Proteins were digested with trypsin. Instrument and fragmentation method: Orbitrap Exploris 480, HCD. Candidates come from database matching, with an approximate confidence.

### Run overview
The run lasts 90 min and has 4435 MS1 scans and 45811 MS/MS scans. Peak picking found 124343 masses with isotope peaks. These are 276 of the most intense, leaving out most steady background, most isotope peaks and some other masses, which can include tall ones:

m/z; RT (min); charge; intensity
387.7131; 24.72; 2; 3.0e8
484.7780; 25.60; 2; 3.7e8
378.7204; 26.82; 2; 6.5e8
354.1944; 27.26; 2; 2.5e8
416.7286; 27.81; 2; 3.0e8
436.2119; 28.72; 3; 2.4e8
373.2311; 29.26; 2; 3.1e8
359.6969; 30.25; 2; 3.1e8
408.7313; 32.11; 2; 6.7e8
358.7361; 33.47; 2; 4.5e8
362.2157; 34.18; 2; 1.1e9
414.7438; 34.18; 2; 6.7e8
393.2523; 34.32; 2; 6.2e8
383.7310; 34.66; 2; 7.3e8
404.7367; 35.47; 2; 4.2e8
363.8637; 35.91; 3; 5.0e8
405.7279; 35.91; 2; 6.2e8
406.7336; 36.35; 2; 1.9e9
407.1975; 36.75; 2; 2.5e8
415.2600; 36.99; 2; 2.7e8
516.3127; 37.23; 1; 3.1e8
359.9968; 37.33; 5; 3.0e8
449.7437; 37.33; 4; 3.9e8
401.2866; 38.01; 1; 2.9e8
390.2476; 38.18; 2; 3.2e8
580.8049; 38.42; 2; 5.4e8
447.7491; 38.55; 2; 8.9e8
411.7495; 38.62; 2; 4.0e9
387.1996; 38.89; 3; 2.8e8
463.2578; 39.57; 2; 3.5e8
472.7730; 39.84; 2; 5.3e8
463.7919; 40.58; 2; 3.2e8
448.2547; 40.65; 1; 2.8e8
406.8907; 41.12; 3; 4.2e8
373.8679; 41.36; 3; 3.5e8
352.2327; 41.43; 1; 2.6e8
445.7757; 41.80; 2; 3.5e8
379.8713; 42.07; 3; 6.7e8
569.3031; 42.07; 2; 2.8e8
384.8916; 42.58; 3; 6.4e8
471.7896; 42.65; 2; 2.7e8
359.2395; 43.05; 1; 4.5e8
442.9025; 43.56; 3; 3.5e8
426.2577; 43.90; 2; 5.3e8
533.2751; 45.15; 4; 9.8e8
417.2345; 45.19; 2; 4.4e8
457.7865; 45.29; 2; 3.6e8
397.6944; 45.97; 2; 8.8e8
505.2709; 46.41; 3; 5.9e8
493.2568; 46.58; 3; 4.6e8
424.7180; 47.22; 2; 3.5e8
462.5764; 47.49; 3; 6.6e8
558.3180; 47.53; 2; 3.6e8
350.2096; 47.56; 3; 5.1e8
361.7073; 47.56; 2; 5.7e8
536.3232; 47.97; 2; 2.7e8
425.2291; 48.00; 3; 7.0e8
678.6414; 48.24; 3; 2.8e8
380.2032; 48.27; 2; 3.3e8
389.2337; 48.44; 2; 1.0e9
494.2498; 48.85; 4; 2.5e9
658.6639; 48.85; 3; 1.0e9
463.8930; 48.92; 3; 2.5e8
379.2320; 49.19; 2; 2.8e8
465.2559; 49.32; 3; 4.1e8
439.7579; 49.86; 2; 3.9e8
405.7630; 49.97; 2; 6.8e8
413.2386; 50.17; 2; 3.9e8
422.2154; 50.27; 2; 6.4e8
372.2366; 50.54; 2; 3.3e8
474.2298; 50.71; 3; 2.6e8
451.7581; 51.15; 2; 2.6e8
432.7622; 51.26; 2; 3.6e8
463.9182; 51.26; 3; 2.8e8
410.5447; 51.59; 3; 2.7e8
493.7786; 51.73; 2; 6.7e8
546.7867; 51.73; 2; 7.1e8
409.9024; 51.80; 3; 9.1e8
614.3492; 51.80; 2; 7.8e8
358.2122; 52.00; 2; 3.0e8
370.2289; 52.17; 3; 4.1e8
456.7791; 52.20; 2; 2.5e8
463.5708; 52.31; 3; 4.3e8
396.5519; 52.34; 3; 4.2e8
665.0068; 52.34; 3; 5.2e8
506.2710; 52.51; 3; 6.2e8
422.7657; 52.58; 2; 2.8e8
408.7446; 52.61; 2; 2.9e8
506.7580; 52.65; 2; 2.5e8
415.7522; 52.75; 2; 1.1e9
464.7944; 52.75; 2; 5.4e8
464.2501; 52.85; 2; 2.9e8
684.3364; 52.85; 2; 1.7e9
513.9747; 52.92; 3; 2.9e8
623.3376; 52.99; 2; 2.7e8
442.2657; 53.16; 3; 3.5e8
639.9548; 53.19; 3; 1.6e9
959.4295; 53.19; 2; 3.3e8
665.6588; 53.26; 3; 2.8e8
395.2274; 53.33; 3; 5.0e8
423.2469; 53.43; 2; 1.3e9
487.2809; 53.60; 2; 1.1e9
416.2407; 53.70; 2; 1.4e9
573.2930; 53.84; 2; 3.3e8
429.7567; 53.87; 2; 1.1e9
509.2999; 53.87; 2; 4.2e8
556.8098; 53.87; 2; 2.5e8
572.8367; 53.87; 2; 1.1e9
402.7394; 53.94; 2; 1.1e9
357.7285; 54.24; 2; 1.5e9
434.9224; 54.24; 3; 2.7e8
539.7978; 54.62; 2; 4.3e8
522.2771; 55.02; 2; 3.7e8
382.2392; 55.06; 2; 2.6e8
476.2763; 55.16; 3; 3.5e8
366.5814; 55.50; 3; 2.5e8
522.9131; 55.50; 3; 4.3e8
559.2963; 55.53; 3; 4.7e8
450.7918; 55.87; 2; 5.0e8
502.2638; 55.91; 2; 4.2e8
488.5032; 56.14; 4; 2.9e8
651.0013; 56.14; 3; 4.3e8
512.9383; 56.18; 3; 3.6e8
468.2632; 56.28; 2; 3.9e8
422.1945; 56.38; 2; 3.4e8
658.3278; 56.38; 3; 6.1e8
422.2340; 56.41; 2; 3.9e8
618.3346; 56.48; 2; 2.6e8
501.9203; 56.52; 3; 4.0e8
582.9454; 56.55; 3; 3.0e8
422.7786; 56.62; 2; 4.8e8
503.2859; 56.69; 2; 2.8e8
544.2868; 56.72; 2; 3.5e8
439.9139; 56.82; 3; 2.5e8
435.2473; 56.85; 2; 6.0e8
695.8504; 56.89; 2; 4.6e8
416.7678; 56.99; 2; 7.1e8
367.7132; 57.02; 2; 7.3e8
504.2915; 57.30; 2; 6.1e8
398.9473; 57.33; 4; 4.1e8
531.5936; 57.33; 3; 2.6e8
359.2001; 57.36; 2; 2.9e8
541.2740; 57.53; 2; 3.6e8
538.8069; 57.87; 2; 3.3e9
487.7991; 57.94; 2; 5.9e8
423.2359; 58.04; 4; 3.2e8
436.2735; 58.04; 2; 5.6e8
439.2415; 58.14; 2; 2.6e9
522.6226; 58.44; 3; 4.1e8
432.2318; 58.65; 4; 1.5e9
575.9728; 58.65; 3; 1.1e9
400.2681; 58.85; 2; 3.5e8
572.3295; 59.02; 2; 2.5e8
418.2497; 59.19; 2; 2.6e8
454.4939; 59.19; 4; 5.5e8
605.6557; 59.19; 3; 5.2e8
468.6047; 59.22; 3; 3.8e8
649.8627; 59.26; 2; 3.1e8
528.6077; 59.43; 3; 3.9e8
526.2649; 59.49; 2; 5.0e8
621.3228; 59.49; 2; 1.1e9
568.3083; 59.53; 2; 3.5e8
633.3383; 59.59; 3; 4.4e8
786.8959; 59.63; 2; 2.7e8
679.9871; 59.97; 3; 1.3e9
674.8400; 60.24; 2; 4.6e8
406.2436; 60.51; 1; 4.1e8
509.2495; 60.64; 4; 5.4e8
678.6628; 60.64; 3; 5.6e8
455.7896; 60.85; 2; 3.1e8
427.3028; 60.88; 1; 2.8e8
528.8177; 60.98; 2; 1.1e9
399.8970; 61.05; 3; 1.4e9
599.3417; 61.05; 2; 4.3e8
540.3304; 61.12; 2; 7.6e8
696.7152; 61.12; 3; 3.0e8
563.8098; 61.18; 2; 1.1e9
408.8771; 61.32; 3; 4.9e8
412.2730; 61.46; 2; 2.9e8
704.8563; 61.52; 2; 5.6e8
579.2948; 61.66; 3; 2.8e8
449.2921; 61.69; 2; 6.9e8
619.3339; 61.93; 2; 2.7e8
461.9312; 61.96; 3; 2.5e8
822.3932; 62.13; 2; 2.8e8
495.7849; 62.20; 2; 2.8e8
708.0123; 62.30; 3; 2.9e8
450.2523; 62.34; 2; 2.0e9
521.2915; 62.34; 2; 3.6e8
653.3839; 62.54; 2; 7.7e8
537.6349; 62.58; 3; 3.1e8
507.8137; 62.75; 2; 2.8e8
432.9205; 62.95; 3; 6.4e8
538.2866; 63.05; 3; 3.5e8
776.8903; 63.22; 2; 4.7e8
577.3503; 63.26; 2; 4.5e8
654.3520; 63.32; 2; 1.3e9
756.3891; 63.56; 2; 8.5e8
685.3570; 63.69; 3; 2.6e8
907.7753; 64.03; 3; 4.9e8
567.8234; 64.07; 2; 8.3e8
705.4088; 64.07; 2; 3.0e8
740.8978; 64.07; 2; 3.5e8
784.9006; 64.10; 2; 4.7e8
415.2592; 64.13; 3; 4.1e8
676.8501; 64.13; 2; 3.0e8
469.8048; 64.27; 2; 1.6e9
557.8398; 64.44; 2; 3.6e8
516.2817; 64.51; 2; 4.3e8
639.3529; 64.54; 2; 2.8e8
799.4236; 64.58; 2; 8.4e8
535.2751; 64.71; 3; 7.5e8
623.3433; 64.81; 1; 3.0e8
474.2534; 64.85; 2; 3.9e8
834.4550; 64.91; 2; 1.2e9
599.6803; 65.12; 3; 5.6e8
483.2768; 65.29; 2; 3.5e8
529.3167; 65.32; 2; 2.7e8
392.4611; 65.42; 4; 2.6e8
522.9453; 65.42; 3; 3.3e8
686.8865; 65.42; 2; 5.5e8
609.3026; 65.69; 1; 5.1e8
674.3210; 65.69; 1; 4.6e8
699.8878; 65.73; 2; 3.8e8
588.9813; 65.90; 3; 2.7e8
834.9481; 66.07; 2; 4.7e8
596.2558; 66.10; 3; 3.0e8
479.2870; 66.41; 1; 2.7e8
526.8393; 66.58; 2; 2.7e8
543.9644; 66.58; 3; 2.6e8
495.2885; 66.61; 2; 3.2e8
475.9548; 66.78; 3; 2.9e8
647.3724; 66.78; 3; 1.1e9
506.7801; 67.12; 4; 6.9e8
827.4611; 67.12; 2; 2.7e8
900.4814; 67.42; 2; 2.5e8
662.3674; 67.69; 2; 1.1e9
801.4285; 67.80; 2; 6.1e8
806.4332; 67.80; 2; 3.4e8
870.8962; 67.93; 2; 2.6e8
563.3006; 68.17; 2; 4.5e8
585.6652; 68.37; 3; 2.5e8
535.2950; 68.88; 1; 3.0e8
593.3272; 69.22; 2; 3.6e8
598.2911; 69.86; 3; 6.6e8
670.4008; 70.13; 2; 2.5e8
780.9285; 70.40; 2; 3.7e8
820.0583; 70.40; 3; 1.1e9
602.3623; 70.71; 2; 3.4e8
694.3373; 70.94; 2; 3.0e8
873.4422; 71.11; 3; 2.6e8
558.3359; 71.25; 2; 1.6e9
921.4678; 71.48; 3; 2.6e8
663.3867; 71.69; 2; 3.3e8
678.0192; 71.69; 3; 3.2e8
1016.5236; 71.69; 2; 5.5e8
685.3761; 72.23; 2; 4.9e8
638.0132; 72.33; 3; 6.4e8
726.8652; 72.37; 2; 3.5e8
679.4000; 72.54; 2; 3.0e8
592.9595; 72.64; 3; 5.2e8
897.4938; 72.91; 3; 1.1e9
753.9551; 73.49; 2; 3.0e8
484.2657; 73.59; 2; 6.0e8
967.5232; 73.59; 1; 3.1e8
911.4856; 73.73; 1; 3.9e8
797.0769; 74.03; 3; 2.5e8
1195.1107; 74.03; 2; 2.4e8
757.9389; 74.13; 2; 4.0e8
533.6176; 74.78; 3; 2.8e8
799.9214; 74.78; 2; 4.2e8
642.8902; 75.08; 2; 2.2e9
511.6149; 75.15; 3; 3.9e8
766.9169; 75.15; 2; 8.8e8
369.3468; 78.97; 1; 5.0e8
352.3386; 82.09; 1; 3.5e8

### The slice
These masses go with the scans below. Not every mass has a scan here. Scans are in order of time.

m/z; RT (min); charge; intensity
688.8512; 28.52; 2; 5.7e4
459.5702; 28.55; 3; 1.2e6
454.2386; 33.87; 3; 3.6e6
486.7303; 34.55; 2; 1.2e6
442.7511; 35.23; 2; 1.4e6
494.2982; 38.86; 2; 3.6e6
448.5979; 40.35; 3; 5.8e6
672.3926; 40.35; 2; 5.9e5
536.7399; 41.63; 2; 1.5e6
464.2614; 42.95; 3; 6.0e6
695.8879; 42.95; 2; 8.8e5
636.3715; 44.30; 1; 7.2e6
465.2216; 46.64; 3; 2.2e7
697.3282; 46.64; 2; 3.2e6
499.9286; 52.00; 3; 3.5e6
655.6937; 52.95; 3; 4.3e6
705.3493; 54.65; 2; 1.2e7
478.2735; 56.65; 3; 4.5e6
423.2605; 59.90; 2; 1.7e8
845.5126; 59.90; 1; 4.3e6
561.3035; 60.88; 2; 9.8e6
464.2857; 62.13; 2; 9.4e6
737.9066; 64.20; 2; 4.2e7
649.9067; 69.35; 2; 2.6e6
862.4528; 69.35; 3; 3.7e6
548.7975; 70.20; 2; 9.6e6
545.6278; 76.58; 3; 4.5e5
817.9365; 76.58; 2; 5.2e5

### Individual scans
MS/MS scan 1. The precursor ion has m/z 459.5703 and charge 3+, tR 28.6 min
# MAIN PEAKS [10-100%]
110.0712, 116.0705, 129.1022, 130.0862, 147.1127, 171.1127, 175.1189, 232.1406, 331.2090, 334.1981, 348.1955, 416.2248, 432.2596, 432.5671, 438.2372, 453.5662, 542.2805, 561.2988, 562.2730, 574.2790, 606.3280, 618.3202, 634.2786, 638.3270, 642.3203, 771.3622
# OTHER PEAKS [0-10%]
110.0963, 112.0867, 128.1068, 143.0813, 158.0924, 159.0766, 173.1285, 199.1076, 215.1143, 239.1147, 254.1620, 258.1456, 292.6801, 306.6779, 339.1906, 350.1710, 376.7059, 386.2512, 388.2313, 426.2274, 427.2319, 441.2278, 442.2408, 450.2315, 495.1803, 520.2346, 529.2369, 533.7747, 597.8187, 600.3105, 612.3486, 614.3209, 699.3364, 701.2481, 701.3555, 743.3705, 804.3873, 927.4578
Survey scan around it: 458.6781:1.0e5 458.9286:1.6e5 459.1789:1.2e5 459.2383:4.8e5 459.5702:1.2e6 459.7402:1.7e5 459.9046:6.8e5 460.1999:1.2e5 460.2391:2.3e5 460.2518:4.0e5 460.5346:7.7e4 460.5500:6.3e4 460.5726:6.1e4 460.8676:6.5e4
Best match: TKRPEM(+15.99)GETVGR
Confidence in the match: firm, 99%
Also possible: none close
Ions assigned: 112.0867 imm(R-NH3), 158.0924 y1-NH3, 175.1189 y1, 215.1143 y2-NH3, 232.1406 y2, 258.1456 internal-TVG, 306.6779 b5^2, 331.2090 y3, 386.2512 b3, 432.2596 y4, 438.2372 precursor-CH4SO^3, 453.5662 precursor-H2O^3, 542.2805 y10-CH4SO^2, 561.2988 y5, 574.2790 y10^2, 600.3105 y6-H2O, 606.3280 y11-CH4SO^2, 612.3486 b5, 618.3202 y6, 638.3270 y11^2, 701.3555 y7-CH4SO, 927.4578 y9-CH4SO

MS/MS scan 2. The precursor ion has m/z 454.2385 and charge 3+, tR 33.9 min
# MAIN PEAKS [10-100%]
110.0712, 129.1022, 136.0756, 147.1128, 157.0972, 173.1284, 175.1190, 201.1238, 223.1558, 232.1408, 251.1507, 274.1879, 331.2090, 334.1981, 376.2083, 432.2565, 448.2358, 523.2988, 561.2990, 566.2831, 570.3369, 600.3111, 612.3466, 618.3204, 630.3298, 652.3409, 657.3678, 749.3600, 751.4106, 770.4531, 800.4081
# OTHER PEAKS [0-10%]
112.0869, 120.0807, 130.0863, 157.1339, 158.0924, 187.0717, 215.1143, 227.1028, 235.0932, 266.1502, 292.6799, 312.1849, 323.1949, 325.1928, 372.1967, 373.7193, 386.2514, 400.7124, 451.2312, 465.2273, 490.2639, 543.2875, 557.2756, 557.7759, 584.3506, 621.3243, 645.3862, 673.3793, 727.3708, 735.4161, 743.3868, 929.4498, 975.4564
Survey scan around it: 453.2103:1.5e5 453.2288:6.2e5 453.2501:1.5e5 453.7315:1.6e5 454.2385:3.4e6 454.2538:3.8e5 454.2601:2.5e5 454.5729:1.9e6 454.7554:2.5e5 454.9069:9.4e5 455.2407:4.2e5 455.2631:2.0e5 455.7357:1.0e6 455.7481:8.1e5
Compared with scan 1, the neutral mass is about 16.00 Da lighter. The peaks in common include scan 1's b3, b5, y1, y2, y3, y4, y5 and y6. Shifted by that mass, divided by the ion's charge: scan 1's y10^2 to 566.2831, y11^2 to 630.3298.
Best match: TKRPEMGETVGR
Confidence in the match: firm, 99%
Also possible: none close
Ions assigned: 112.0869 imm(R-NH3), 129.1022 internal-VG-CO, 157.0972 internal-VG, 158.0924 y1-NH3, 173.1284 internal-TV-CO, 175.1190 y1, 187.0717 internal-GE, 201.1238 internal-TV, 215.1143 y2-NH3, 227.1028 internal-PE, 232.1408 y2, 331.2090 y3, 372.1967 b6^2, 386.2514 b3, 400.7124 b7^2, 432.2565 y4, 448.2358 precursor-H2O^3, 465.2273 b8^2, 543.2875 y5-H2O, 557.2756 y10-H2O^2, 557.7759 y10-H2O^2+i, 561.2990 y5, 566.2831 y10^2, 584.3506 a5, 600.3111 y6-H2O, 612.3466 b5, 618.3204 y6, 621.3243 y11-H2O^2, 630.3298 y11^2, 743.3868 b6, 749.3600 y7, 800.4081 b7, 929.4498 b8, 975.4564 y9

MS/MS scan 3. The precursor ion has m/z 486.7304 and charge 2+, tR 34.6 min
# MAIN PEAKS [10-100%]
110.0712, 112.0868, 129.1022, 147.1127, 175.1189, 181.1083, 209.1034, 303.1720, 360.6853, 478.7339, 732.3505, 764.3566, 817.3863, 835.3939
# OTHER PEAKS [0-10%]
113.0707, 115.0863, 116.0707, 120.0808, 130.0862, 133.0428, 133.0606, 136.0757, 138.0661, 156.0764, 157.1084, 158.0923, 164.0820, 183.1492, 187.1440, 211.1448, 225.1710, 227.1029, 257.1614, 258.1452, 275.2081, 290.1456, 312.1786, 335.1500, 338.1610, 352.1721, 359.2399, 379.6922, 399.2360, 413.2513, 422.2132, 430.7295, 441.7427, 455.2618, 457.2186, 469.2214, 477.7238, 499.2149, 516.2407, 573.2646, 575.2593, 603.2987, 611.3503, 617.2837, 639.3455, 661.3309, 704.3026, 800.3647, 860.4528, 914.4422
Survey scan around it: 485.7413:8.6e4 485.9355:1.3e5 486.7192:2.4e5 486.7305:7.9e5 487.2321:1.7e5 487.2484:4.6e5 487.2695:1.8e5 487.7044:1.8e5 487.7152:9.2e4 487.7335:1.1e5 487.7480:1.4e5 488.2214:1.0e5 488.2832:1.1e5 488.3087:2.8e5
Best match: HAFTPEDR
Confidence in the match: firm, 99%
Also possible: none close
Ions assigned: 110.0712 imm(H), 112.0868 imm(R-NH3), 120.0808 imm(F), 157.1084 y1-H2O, 158.0923 y1-NH3, 175.1189 y1, 181.1083 a2, 209.1034 b2, 227.1029 internal-PE, 290.1456 y2, 338.1610 b3-H2O, 457.2186 b4, 477.7238 precursor-H2O^2, 499.2149 y4-NH3, 516.2407 y4, 617.2837 y5, 764.3566 y6, 817.3863 y7-H2O, 835.3939 y7

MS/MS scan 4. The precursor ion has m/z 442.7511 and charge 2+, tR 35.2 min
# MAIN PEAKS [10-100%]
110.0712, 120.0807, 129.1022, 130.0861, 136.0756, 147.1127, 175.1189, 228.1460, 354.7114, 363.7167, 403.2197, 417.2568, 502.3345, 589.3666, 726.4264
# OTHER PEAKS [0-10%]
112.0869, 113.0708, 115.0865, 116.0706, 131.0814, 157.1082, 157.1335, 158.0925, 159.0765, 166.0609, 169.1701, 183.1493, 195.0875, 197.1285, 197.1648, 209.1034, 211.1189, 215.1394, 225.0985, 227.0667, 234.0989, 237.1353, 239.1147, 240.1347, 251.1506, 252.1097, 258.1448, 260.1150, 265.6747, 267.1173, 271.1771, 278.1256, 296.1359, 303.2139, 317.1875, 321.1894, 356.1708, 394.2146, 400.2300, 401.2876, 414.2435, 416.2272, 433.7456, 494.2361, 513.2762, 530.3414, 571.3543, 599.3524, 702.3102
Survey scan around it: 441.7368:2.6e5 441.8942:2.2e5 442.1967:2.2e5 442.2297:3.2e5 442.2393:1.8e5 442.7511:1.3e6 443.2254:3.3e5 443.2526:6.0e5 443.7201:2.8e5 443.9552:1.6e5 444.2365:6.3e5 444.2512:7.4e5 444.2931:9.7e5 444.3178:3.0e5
Best match: GTHSTLLR
Confidence in the match: firm, 99%
Also possible: none close
Ions assigned: 110.0712 imm(H), 112.0869 imm(R-NH3), 131.0814 a2, 157.1082 y1-H2O, 158.0925 y1-NH3, 159.0765 b2, 175.1189 y1, 197.1285 internal-TL-H2O, 211.1189 internal-TH-CO, 215.1394 internal-TL, 225.0985 internal-HS, 239.1147 internal-TH, 271.1771 y2-NH3, 278.1256 b3-H2O, 296.1359 b3, 354.7114 y6-H2O^2, 363.7167 y6^2, 401.2876 y3, 414.2435 y7^2, 433.7456 precursor-H2O^2, 502.3345 y4, 571.3543 y5-H2O, 589.3666 y5, 726.4264 y6

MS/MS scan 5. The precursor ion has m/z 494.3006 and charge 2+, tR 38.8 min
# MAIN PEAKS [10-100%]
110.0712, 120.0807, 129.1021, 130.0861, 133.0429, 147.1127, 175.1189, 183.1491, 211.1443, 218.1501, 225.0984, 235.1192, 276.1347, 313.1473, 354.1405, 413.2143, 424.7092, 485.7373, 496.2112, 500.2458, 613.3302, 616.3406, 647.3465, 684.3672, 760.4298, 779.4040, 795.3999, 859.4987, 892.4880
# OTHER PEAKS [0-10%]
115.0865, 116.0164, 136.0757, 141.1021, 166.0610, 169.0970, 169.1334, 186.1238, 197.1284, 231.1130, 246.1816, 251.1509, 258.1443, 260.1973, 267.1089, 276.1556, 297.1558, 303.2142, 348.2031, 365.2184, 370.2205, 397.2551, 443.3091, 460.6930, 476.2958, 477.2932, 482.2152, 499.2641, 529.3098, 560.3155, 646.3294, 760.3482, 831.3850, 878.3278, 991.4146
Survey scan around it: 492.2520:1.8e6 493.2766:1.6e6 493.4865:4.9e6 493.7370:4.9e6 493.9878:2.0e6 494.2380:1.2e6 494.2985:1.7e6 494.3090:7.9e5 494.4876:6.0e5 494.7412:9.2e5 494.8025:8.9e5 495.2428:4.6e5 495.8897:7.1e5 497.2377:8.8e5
Best match: KVLSAISNR
Confidence in the match: good, 90%
Also possible: none close
Ions assigned: 175.1189 y1, 211.1443 b2-NH3, 560.3155 y5, 647.3465 y6, 760.4298 y7, 859.4987 y8

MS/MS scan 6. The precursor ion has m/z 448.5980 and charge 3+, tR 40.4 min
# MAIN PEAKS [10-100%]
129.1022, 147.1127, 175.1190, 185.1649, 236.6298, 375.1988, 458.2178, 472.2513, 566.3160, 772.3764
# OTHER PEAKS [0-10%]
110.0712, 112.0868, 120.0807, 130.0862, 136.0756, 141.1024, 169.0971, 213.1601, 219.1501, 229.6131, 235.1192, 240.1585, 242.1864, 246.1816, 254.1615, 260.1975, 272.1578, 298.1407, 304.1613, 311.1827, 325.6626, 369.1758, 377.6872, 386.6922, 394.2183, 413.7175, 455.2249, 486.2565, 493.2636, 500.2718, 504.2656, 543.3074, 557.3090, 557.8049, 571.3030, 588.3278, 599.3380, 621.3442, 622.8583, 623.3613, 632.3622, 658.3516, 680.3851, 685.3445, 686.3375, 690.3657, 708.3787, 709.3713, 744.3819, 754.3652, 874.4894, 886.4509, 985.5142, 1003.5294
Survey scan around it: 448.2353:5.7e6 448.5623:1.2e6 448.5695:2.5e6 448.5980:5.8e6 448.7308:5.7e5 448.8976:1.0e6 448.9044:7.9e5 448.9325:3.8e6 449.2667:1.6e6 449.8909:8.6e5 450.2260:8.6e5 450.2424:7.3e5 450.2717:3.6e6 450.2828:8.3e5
Best match: VLKEEIKEEVK
Confidence in the match: firm, 99%
Also possible: none close
Ions assigned: 129.1022 y1-H2O, 130.0862 y1-NH3, 147.1127 y1, 185.1649 a2, 213.1601 b2, 246.1816 y2, 486.2565 y4-H2O, 493.2636 y8-H2O^2, 500.2718 internal-LKEE, 504.2656 y4, 557.3090 y9-H2O^2, 557.8049 y9-NH3^2, 566.3160 y9^2, 599.3380 b5, 622.8583 y10^2, 623.3613 y10^2+i, 632.3622 y5, 874.4894 y7, 985.5142 y8-H2O, 1003.5294 y8
Looks chimeric with: RPGM(+15.99)INSVPAER, 3+, precursor 448.23. Ions: 175.1190 y1, 254.1615 b2, 304.1613 y2, 311.1827 b3, 375.1988 y3, 458.2178 b4, 472.2513 y4, 571.3030 b5, 658.3516 y6, 685.3445 b6, 772.3764 b7

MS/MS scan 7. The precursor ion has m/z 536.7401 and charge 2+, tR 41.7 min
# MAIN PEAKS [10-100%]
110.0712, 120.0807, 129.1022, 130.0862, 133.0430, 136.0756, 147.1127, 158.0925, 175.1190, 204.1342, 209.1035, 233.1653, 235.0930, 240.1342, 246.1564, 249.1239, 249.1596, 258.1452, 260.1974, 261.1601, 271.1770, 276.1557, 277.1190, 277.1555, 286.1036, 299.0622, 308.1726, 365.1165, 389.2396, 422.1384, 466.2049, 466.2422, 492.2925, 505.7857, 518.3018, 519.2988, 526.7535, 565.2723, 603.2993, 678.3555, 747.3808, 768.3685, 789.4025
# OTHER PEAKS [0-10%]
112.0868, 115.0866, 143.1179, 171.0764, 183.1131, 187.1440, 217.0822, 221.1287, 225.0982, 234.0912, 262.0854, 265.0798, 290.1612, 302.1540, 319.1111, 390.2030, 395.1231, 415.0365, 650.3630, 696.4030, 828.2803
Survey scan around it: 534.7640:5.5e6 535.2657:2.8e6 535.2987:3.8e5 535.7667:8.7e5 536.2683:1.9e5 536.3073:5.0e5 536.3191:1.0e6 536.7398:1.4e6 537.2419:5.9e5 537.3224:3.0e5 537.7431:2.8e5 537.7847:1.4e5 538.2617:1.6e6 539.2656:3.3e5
Best match: HAGAEVIC(+57.02)TD
Confidence in the match: firm, 99%
Also possible: none close
Ions assigned: 110.0712 imm(H), 133.0430 imm(C(cam)), 209.1035 b2, 217.0822 y2-H2O, 235.0930 y2, 395.1231 y3, 466.2049 b5, 565.2723 b6, 650.3630 a7, 678.3555 b7

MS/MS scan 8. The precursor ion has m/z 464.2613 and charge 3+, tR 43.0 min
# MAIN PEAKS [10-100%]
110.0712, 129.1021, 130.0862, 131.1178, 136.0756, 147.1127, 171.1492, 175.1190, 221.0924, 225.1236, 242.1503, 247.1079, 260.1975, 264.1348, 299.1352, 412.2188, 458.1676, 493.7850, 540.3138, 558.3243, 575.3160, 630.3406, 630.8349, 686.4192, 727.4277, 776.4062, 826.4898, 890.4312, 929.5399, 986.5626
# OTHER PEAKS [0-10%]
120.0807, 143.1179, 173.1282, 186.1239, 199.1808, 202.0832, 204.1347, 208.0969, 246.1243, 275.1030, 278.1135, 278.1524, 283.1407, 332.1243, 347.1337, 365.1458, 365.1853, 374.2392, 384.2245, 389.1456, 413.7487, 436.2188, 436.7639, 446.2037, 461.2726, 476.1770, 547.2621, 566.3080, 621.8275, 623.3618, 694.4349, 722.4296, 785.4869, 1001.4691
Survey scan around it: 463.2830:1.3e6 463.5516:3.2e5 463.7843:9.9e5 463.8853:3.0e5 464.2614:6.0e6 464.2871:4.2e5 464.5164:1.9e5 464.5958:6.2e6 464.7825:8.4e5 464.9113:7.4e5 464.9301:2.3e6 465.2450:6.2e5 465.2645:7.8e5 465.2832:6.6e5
Best match: IQYGGSVKPSNIK
Confidence in the match: firm, 99%
Also possible: none close
Ions assigned: 129.1021 y1-H2O, 130.0862 y1-NH3, 136.0756 imm(Y), 147.1127 y1, 202.0832 internal-SN, 221.0924 internal-YG, 225.1236 b2-NH3, 242.1503 b2, 260.1975 y2, 278.1135 internal-YGG, 299.1352 internal-PSN, 365.1458 internal-YGGS, 374.2392 y3, 412.2188 internal-PSNI, 436.7639 y8^2, 461.2726 y4, 493.7850 y10^2, 540.3138 y5-H2O, 558.3243 y5, 566.3080 y11-H2O^2, 575.3160 y11^2, 630.3406 y12-H2O^2, 630.8349 y12-NH3^2, 686.4192 y6, 785.4869 y7, 929.5399 y9, 986.5626 y10

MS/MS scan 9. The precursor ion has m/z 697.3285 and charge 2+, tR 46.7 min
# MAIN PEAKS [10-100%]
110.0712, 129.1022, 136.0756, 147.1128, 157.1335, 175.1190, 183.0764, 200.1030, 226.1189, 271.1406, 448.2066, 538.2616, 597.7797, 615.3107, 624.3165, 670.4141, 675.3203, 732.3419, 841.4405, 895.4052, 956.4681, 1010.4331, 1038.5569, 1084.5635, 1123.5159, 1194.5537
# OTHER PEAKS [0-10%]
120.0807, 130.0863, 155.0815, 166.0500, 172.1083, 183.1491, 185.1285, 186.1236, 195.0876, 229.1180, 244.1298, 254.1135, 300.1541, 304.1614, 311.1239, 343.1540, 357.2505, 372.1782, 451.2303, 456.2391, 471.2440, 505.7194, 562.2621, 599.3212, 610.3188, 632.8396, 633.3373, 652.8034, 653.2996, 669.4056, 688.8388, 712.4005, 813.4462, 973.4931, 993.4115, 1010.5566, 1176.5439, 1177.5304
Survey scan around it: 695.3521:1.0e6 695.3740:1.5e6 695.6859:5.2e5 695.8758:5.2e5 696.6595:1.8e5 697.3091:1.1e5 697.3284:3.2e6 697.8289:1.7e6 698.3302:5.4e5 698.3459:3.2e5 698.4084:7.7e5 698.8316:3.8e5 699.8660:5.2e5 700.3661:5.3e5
Best match: AQAIDYGHSFER
Confidence in the match: firm, 99%
Also possible: none close
Ions assigned: 110.0712 imm(H), 120.0807 imm(F), 136.0756 imm(Y), 157.1335 internal-AI-CO, 172.1083 a2, 175.1190 y1, 183.0764 b2-NH3, 185.1285 internal-AI, 195.0876 internal-GH, 200.1030 b2, 229.1180 internal-ID, 254.1135 b3-NH3, 271.1406 b3, 300.1541 internal-AID, 304.1614 y2, 448.2066 y7^2, 451.2303 y3, 505.7194 y8^2, 538.2616 y4, 562.2621 y9^2, 597.7797 y10^2, 652.8034 y11-H2O^2, 653.2996 y11-NH3^2, 675.3203 y5, 732.3419 y6, 895.4052 y7, 993.4115 y8-NH3, 1010.4331 y8, 1123.5159 y9, 1176.5439 y10-H2O, 1177.5304 y10-NH3, 1194.5537 y10

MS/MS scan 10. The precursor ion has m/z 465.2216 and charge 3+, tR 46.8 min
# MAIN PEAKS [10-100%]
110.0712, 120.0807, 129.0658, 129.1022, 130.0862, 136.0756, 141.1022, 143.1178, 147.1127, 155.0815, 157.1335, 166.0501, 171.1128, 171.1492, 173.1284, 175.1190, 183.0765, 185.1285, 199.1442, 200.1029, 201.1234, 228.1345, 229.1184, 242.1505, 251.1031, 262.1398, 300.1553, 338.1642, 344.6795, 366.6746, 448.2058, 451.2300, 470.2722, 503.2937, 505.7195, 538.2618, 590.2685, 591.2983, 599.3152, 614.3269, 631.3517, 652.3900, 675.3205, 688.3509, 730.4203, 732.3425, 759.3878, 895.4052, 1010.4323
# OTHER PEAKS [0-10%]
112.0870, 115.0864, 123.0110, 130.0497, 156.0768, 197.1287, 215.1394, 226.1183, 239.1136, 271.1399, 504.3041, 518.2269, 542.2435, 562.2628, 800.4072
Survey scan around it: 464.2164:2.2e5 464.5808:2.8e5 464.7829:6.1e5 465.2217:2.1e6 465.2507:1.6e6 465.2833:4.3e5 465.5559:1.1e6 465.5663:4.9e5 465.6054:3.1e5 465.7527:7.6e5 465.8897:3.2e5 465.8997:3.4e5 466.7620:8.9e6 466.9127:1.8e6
Same neutral mass as scan 9, at another charge and at about the same time. Recurring here: that scan's y4, y5, y6, y7, y7^2, y8, y8^2 and y9^2.
Best match: AQAIDYGHSFER
Confidence in the match: firm, 99%
Also possible: none close
Ions assigned: 110.0712 imm(H), 112.0870 imm(R-NH3), 120.0807 imm(F), 136.0756 imm(Y), 175.1190 y1, 183.0765 b2-NH3, 200.1029 b2, 226.1183 y3^2, 271.1399 b3, 300.1553 internal-AID, 338.1642 y5^2, 366.6746 y6^2, 448.2058 y7^2, 451.2300 y3, 505.7195 y8^2, 538.2618 y4, 562.2628 y9^2, 675.3205 y5, 732.3425 y6, 895.4052 y7, 1010.4323 y8

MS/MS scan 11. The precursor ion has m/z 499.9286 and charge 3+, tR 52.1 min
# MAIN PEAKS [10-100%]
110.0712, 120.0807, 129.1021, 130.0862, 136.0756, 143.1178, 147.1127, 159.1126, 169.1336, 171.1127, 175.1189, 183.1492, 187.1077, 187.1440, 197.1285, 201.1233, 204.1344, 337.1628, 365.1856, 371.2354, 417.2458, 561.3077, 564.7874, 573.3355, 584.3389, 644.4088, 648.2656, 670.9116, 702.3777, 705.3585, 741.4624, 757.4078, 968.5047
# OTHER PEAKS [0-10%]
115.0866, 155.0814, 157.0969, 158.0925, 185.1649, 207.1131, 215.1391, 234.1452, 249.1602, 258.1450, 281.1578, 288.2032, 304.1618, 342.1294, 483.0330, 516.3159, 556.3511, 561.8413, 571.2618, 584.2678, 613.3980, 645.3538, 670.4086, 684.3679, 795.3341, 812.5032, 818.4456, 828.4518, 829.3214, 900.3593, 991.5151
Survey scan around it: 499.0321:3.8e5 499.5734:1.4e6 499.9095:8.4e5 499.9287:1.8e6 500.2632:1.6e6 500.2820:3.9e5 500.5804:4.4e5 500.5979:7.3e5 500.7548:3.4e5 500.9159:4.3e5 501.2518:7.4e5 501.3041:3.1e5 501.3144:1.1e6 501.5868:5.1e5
Best match: GIAQHYAPEDLVGK
Confidence in the match: firm, 99%
Also possible: none close
Ions assigned: 110.0712 imm(H), 129.1021 y1-H2O, 130.0862 y1-NH3, 136.0756 imm(Y), 143.1178 a2, 147.1127 y1, 171.1127 b2, 187.1077 y2-NH3, 204.1344 y2, 337.1628 internal-AQH, 342.1294 internal-PED, 564.7874 y10^2, 757.4078 y7, 828.4518 y8, 991.5151 y9

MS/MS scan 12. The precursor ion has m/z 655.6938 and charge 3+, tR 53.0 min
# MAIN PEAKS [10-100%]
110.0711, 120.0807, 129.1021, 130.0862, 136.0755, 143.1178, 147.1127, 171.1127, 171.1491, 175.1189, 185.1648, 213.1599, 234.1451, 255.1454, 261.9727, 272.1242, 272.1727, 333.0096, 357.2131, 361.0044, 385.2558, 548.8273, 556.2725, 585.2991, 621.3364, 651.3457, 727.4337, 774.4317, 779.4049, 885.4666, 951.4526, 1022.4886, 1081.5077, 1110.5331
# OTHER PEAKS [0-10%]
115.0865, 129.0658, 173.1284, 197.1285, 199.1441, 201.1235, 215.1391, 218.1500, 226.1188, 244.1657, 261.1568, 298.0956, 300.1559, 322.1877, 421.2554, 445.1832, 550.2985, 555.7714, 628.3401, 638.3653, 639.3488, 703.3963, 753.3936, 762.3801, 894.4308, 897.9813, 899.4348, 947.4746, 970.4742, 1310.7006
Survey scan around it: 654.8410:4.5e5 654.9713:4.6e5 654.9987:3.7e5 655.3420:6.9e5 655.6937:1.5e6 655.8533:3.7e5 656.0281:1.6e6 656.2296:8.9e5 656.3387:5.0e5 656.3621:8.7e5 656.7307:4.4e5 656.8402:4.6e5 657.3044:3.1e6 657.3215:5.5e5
Best match: GIEINKPNKEDPIDAIAK
Confidence in the match: good, 90%
Also possible: none close
Ions assigned: 129.1021 y1-H2O, 130.0862 y1-NH3, 143.1178 a2, 147.1127 y1, 171.1127 b2, 201.1235 y2-NH3, 218.1500 y2, 300.1559 b3, 550.2985 y10^2, 727.4337 y7, 897.9813 y16^2, 1310.7006 y12

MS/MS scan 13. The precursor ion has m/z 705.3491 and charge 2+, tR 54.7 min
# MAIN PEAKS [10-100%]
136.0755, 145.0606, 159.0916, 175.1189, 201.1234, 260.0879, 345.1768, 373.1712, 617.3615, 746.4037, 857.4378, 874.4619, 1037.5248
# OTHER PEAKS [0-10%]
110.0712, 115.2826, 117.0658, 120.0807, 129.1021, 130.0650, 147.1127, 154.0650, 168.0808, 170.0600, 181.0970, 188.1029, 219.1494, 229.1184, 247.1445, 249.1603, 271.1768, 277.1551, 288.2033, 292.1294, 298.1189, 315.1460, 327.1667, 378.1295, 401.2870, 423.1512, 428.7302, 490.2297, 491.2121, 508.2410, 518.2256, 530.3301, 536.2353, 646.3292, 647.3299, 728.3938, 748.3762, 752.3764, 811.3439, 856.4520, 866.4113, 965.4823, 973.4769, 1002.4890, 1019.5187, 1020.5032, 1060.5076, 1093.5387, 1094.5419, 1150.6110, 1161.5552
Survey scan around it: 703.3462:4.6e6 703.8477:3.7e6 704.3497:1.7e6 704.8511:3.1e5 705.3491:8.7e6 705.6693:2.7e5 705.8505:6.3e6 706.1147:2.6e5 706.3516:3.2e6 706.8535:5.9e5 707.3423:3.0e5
Best match: SGDIYQESEIIR
Confidence in the match: firm, 99%
Also possible: none close
Ions assigned: 117.0658 a2, 136.0755 imm(Y), 145.0606 b2, 175.1189 y1, 201.1234 internal-DI-CO, 229.1184 internal-DI, 249.1603 internal-IY-CO, 260.0879 b3, 271.1768 y2-NH3, 277.1551 internal-IY, 288.2033 y2, 292.1294 internal-YQ, 345.1768 a4, 373.1712 b4, 401.2870 y3, 428.7302 y7-H2O^2, 508.2410 a5, 518.2256 b5-H2O, 530.3301 y4, 536.2353 b5, 617.3615 y5, 728.3938 y6-H2O, 746.4037 y6, 856.4520 y7-H2O, 857.4378 y7-NH3, 874.4619 y7, 1019.5187 y8-H2O, 1020.5032 y8-NH3, 1037.5248 y8, 1150.6110 y9

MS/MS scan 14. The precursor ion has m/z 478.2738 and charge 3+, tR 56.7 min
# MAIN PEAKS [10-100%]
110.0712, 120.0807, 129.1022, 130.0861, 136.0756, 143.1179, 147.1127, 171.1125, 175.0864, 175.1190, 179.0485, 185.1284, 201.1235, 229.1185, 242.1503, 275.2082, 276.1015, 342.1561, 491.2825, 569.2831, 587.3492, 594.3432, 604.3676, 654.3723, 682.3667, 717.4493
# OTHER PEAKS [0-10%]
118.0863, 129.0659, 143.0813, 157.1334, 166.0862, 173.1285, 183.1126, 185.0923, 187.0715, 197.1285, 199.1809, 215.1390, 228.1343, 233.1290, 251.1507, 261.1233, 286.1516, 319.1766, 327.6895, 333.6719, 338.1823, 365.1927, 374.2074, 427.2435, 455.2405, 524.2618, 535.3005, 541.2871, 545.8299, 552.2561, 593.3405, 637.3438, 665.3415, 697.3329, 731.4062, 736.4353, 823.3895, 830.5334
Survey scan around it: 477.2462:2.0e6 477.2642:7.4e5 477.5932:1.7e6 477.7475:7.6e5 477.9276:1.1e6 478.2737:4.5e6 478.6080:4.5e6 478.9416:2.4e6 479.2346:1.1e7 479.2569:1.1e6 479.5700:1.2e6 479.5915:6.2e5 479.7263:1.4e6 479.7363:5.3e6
Best match: LNDPYILITDKK
Confidence in the match: firm, 99%
Also possible: none close
Ions assigned: 129.1022 y1-H2O, 130.0861 y1-NH3, 136.0756 imm(Y), 147.1127 y1, 228.1343 b2, 275.2082 y2, 491.2825 y4, 545.8299 y9^2, 594.3432 y10-H2O^2, 604.3676 y5, 717.4493 y6, 830.5334 y7

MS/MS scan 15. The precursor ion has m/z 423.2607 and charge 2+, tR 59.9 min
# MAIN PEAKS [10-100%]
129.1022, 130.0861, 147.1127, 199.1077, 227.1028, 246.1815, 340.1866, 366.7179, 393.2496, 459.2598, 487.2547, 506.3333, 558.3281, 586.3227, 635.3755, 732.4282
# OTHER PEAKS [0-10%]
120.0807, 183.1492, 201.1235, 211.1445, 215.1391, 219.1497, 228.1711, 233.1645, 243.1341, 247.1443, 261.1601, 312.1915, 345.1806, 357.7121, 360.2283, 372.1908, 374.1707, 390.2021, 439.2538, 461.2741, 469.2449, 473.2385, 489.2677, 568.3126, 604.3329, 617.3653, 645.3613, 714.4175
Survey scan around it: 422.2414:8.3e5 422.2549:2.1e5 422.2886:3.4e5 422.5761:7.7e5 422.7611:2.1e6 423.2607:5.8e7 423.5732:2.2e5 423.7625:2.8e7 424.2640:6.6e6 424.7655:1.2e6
Best match: IPELFVK
Confidence in the match: firm, 99%
Also possible: none close
Ions assigned: 120.0807 imm(F), 129.1022 y1-H2O, 130.0861 y1-NH3, 147.1127 y1, 183.1492 a2, 199.1077 internal-PE-CO, 211.1445 b2, 215.1391 internal-EL-CO, 219.1497 internal-FV-CO, 227.1028 internal-PE, 228.1711 y2-H2O, 233.1645 internal-LF-CO, 243.1341 internal-EL, 246.1815 y2, 247.1443 internal-FV, 261.1601 internal-LF, 312.1915 a3, 340.1866 b3, 357.7121 y6-H2O^2, 360.2283 internal-LFV, 366.7179 y6^2, 372.1908 internal-ELF-H2O, 390.2021 internal-ELF, 393.2496 y3, 487.2547 internal-PELF, 489.2677 internal-ELFV, 506.3333 y4, 586.3227 internal-PELFV, 617.3653 y5-H2O, 635.3755 y5, 714.4175 y6-H2O, 732.4282 y6

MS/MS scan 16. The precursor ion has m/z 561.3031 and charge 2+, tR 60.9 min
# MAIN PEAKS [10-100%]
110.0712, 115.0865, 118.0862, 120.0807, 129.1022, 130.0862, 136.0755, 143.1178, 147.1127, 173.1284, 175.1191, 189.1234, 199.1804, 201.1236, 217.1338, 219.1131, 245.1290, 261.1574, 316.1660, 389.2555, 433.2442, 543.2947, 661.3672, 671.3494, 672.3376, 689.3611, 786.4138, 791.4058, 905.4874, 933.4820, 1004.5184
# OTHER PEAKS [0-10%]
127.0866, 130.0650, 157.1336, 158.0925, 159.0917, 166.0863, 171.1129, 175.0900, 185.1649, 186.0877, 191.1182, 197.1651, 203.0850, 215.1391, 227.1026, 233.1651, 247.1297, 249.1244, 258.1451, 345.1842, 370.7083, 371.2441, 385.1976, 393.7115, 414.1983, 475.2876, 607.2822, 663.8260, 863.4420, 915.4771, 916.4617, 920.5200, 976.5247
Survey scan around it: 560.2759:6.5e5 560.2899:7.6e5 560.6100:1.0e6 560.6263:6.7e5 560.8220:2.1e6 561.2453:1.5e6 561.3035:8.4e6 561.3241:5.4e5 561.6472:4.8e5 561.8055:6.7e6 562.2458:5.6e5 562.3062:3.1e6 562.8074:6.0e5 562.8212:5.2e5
Best match: KFIGNEPFAV
Confidence in the match: firm, 99%
Also possible: none close
Ions assigned: 118.0862 y1, 120.0807 imm(F), 171.1129 y2-H2O, 189.1234 y2, 191.1182 internal-FA-CO, 217.1338 internal-PF-CO, 219.1131 internal-FA, 227.1026 internal-EP, 233.1651 internal-FI-CO, 245.1290 internal-PF, 261.1574 internal-FI, 316.1660 internal-PFA, 345.1842 b6^2, 371.2441 b3-H2O, 385.1976 b7-NH3^2, 389.2555 b3, 393.7115 b7^2, 414.1983 internal-IGNE, 433.2442 y4, 543.2947 b5-NH3, 661.3672 a6, 671.3494 b6-H2O, 672.3376 b6-NH3, 689.3611 b6, 786.4138 b7, 905.4874 a8, 915.4771 b8-H2O, 916.4617 b8-NH3, 933.4820 b8, 976.5247 a9, 1004.5184 b9

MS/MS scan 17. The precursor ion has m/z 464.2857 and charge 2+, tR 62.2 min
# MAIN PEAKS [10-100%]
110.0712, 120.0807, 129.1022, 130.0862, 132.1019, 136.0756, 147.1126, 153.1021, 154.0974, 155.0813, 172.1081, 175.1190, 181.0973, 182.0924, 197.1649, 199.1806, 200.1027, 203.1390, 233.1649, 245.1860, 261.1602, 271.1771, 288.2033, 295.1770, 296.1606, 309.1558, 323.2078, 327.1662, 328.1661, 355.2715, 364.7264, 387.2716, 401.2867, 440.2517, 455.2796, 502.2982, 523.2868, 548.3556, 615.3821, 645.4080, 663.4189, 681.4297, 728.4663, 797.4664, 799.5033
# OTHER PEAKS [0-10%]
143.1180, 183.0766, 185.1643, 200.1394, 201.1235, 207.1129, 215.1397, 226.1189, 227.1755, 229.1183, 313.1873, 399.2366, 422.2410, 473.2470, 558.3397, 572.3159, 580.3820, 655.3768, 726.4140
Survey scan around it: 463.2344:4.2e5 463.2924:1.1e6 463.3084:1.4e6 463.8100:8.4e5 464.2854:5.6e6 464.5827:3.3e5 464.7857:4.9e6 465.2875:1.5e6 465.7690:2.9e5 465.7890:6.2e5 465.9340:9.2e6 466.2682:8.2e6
Best match: QALLDVLR
Confidence in the match: firm, 99%
Also possible: none close
Ions assigned: 172.1081 a2, 175.1190 y1, 182.0924 b2-H2O, 183.0766 b2-NH3, 199.1806 internal-LL-CO, 200.1027 b2, 201.1235 internal-LD-CO, 227.1755 internal-LL, 229.1183 internal-LD, 271.1771 y2-NH3, 288.2033 y2, 295.1770 b3-H2O, 296.1606 b3-NH3, 313.1873 b3, 387.2716 y3, 455.2796 precursor-H2O^2, 502.2982 y4, 523.2868 b5-H2O, 615.3821 y5, 728.4663 y6, 799.5033 y7

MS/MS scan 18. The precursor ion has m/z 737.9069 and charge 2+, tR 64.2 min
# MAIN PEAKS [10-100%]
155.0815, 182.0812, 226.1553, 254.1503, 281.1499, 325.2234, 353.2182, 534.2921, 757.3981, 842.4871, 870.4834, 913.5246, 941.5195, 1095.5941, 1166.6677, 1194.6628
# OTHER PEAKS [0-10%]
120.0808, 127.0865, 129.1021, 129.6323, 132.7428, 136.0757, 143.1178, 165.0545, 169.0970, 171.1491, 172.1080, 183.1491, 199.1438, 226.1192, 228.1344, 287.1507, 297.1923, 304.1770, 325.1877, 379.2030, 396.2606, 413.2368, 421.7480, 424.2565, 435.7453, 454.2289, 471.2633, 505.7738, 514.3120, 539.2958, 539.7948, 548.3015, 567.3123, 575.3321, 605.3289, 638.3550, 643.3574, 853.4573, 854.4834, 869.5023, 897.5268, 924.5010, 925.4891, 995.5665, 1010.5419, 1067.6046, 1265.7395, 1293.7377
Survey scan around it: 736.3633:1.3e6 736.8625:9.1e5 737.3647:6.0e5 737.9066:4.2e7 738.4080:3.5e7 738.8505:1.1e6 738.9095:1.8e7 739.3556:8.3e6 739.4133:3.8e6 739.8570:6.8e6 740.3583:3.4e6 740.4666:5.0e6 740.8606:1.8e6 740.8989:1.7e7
Best match: FRPIENIAPGVVY
Confidence in the match: firm, 99%
Also possible: none close
Ions assigned: 120.0808 imm(F), 127.0865 internal-PG-CO, 136.0757 imm(Y), 155.0815 internal-PG, 169.0970 internal-AP, 171.1491 internal-VV-CO, 182.0812 y1, 199.1438 internal-VV, 226.1192 internal-APG, 228.1344 internal-NI, 254.1503 internal-PGV, 281.1499 y2, 287.1507 b2-NH3, 304.1770 b2, 325.1877 internal-APGV, 353.2182 internal-PGVV, 379.2030 b6^2, 435.7453 b7^2, 454.2289 internal-PIEN, 471.2633 b8^2, 514.3120 b4, 534.2921 y5, 539.2958 b10-H2O^2, 539.7948 b10-H2O^2+i, 548.3015 b10^2, 567.3123 internal-PIENI, 605.3289 y6, 638.3550 internal-PIENIA, 643.3574 b5, 757.3981 b6, 842.4871 a7, 853.4573 b7-NH3, 870.4834 b7, 913.5246 a8, 924.5010 b8-NH3, 941.5195 b8, 1067.6046 a10, 1095.5941 b10, 1166.6677 a11, 1194.6628 b11, 1265.7395 a12, 1293.7377 b12

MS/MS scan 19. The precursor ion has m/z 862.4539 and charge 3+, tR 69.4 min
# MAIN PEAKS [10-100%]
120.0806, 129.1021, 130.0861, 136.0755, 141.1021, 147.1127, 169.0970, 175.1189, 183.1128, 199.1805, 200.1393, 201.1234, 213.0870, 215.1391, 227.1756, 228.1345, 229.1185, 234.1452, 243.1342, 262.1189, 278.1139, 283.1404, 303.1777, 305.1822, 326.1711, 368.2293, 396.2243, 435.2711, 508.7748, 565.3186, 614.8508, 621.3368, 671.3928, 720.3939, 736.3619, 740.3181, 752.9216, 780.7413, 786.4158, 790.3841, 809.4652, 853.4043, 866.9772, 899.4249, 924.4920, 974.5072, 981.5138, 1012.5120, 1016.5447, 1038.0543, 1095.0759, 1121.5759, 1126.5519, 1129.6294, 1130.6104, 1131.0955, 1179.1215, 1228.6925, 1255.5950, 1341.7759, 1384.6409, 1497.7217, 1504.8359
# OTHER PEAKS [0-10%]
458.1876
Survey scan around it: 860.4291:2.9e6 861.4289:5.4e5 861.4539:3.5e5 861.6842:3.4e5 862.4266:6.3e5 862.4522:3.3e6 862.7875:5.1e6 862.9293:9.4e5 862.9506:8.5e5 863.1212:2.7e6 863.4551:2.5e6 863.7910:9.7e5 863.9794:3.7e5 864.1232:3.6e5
Best match: EVPANLNDDLYIVLPTRVEEASK
Confidence in the match: firm, 99%
Also possible: none close
Ions assigned: 129.1021 y1-H2O, 130.0861 y1-NH3, 136.0755 imm(Y), 141.1021 internal-PA-CO, 147.1127 y1, 169.0970 internal-PA, 200.1393 internal-NL-CO, 201.1234 a2, 228.1345 internal-NL, 229.1185 b2, 234.1452 y2, 283.1404 internal-PAN, 305.1822 y3, 326.1711 b3, 396.2243 internal-PANL, 458.1876 internal-LNDD, 508.7748 y9^2, 565.3186 y10^2, 614.8508 y11^2, 671.3928 y12^2, 752.9216 y13^2, 786.4158 y21^3, 809.4652 y14^2, 853.4043 b8, 866.9772 y15^2, 924.4920 y16^2, 981.5138 y17^2, 1016.5447 y9, 1038.0543 y18^2, 1095.0759 y19^2, 1129.6294 y10, 1179.1215 y21^2, 1228.6925 y11, 1341.7759 y12, 1504.8359 y13

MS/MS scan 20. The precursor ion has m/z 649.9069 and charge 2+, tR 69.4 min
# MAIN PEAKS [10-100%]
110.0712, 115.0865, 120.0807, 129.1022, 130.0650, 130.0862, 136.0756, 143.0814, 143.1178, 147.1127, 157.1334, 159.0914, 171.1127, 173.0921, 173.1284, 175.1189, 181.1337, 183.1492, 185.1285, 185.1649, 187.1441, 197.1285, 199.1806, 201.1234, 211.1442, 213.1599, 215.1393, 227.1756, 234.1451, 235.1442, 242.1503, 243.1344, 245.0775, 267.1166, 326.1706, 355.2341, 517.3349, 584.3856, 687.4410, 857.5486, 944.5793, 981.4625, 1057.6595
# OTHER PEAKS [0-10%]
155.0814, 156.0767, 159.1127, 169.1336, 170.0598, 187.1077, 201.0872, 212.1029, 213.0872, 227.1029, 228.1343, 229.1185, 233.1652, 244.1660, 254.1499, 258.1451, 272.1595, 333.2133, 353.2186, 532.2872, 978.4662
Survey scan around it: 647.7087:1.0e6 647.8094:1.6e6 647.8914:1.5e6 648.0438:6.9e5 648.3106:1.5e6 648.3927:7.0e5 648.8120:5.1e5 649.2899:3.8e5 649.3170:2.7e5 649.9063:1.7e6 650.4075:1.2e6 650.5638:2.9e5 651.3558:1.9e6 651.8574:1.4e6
Best match: AAVLSGLGIALVSK
Confidence in the match: firm, 99%
Also possible: none close
Ions assigned: 115.0865 a2, 129.1022 y1-H2O, 130.0862 y1-NH3, 143.0814 b2, 147.1127 y1, 228.1343 internal-GLG, 234.1451 y2, 242.1503 b3, 258.1451 internal-LSG, 333.2133 y3, 355.2341 b4, 517.3349 y5, 687.4410 y7, 857.5486 y9, 944.5793 y10, 1057.6595 y11

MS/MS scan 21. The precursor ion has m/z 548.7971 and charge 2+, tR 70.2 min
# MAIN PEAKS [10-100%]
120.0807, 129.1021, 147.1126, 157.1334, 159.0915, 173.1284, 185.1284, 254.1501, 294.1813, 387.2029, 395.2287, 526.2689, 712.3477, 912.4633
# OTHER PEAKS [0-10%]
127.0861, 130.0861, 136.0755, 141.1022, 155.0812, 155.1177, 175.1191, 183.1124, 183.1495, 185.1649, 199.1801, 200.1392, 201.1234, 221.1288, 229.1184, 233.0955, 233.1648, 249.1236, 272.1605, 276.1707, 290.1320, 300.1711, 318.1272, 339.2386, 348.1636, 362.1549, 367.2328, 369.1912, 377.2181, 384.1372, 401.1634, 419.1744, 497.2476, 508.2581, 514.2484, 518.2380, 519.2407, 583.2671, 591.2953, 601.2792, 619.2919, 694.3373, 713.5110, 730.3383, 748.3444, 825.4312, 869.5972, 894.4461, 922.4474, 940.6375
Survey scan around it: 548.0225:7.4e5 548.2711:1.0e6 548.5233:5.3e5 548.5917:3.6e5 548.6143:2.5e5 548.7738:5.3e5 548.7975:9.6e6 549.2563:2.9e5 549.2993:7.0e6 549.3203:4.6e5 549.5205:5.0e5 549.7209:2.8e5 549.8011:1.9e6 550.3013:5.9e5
Best match: ALSIWMTFK
Confidence in the match: firm, 99%
Also possible: none close
Ions assigned: 120.0807 imm(F), 129.1021 y1-H2O, 130.0861 y1-NH3, 147.1126 y1, 157.1334 a2, 159.0915 imm(W), 173.1284 internal-LS-CO, 183.1124 internal-LS-H2O, 185.1284 b2, 201.1234 internal-LS, 221.1288 internal-TF-CO, 233.0955 internal-MT, 249.1236 internal-TF, 254.1501 b3-H2O, 272.1605 b3, 276.1707 y2-H2O, 290.1320 internal-WM-CO, 294.1813 y2, 300.1711 internal-IW, 318.1272 internal-WM, 348.1636 y5-NH3^2, 367.2328 b4-H2O, 369.1912 internal-SIW-H2O, 377.2181 y3-H2O, 387.2029 internal-SIW, 395.2287 y3, 401.1634 internal-WMT-H2O, 419.1744 internal-WMT, 508.2581 y4-H2O, 526.2689 y4, 694.3373 y5-H2O, 712.3477 y5, 825.4312 y6, 894.4461 y7-H2O, 912.4633 y7

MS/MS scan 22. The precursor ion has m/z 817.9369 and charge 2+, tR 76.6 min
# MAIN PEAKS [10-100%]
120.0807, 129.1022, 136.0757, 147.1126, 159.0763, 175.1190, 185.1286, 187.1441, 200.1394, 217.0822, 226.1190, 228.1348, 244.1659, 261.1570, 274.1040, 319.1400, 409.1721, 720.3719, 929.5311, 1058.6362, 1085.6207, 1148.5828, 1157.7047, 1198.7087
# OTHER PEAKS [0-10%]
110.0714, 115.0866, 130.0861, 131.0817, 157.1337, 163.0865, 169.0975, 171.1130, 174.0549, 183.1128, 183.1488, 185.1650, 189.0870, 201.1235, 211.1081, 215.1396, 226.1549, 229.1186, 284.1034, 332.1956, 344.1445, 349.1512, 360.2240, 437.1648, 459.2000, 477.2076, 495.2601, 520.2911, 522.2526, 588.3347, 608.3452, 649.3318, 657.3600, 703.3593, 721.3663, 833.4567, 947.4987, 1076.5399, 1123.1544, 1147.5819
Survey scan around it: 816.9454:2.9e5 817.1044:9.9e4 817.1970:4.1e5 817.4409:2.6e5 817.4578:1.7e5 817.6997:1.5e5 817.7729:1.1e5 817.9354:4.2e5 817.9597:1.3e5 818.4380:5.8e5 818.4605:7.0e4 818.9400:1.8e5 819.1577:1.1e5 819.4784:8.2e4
Best match: SEGYLGVLIDDLVNK
Confidence in the match: firm, 99%
Also possible: none close
Ions assigned: 129.1022 y1-H2O, 130.0861 y1-NH3, 136.0757 imm(Y), 147.1126 y1, 189.0870 a2, 217.0822 b2, 261.1570 y2, 274.1040 b3, 344.1445 internal-IDD, 360.2240 y3, 409.1721 a4, 437.1648 b4, 588.3347 y5, 703.3593 y6, 929.5311 y8, 1085.6207 y10, 1198.7087 y11

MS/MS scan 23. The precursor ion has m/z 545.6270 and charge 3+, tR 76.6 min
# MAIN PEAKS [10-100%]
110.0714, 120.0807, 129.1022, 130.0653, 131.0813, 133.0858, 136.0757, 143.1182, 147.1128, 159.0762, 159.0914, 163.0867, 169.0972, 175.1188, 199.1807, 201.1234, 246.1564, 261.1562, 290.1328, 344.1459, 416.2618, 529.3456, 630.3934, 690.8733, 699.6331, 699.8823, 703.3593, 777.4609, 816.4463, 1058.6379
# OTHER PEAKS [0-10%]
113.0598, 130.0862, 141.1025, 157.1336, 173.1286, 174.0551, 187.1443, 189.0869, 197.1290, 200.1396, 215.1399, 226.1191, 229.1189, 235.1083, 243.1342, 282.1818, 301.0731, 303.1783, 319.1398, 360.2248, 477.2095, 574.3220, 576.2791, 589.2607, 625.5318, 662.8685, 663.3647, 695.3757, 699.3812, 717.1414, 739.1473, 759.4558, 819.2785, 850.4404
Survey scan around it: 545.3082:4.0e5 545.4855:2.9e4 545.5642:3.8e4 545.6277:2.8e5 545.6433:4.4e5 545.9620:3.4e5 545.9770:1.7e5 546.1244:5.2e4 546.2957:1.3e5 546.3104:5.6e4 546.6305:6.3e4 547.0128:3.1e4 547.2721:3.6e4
Same neutral mass as scan 22, at another charge and at about the same time. Shared peaks include scan 22's y1, y2, y3 and y6.
Best match: SEGYLGVLIDDLVNK
Confidence in the match: good, 90%
Also possible: none close
Ions assigned: 129.1022 y1-H2O, 130.0862 y1-NH3, 131.0813 y2^2, 136.0757 imm(Y), 147.1128 y1, 189.0869 a2, 261.1562 y2, 360.2248 y3, 589.2607 b6-H2O, 703.3593 y6, 816.4463 y7

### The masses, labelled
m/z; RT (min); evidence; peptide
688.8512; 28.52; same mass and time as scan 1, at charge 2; TKRPEM(+15.99)GETVGR
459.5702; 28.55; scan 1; TKRPEM(+15.99)GETVGR
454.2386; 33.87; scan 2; TKRPEMGETVGR
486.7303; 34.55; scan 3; HAFTPEDR
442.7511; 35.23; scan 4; GTHSTLLR
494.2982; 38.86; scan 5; KVLSAISNR
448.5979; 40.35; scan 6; VLKEEIKEEVK
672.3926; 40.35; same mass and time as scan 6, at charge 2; VLKEEIKEEVK
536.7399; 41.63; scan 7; HAGAEVIC(+57.02)TD
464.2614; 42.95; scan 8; IQYGGSVKPSNIK
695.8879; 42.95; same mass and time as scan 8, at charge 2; IQYGGSVKPSNIK
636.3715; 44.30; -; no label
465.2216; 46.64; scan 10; AQAIDYGHSFER
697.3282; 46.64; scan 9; AQAIDYGHSFER
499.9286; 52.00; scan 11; GIAQHYAPEDLVGK
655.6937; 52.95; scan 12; GIEINKPNKEDPIDAIAK
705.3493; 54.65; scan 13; SGDIYQESEIIR
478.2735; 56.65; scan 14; LNDPYILITDKK
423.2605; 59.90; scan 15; IPELFVK
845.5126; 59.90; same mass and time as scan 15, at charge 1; IPELFVK
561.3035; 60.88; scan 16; KFIGNEPFAV
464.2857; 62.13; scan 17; QALLDVLR
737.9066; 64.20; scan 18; FRPIENIAPGVVY
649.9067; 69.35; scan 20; AAVLSGLGIALVSK
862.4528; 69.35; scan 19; EVPANLNDDLYIVLPTRVEEASK
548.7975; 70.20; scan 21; ALSIWMTFK
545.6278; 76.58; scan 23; SEGYLGVLIDDLVNK
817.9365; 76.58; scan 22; SEGYLGVLIDDLVNK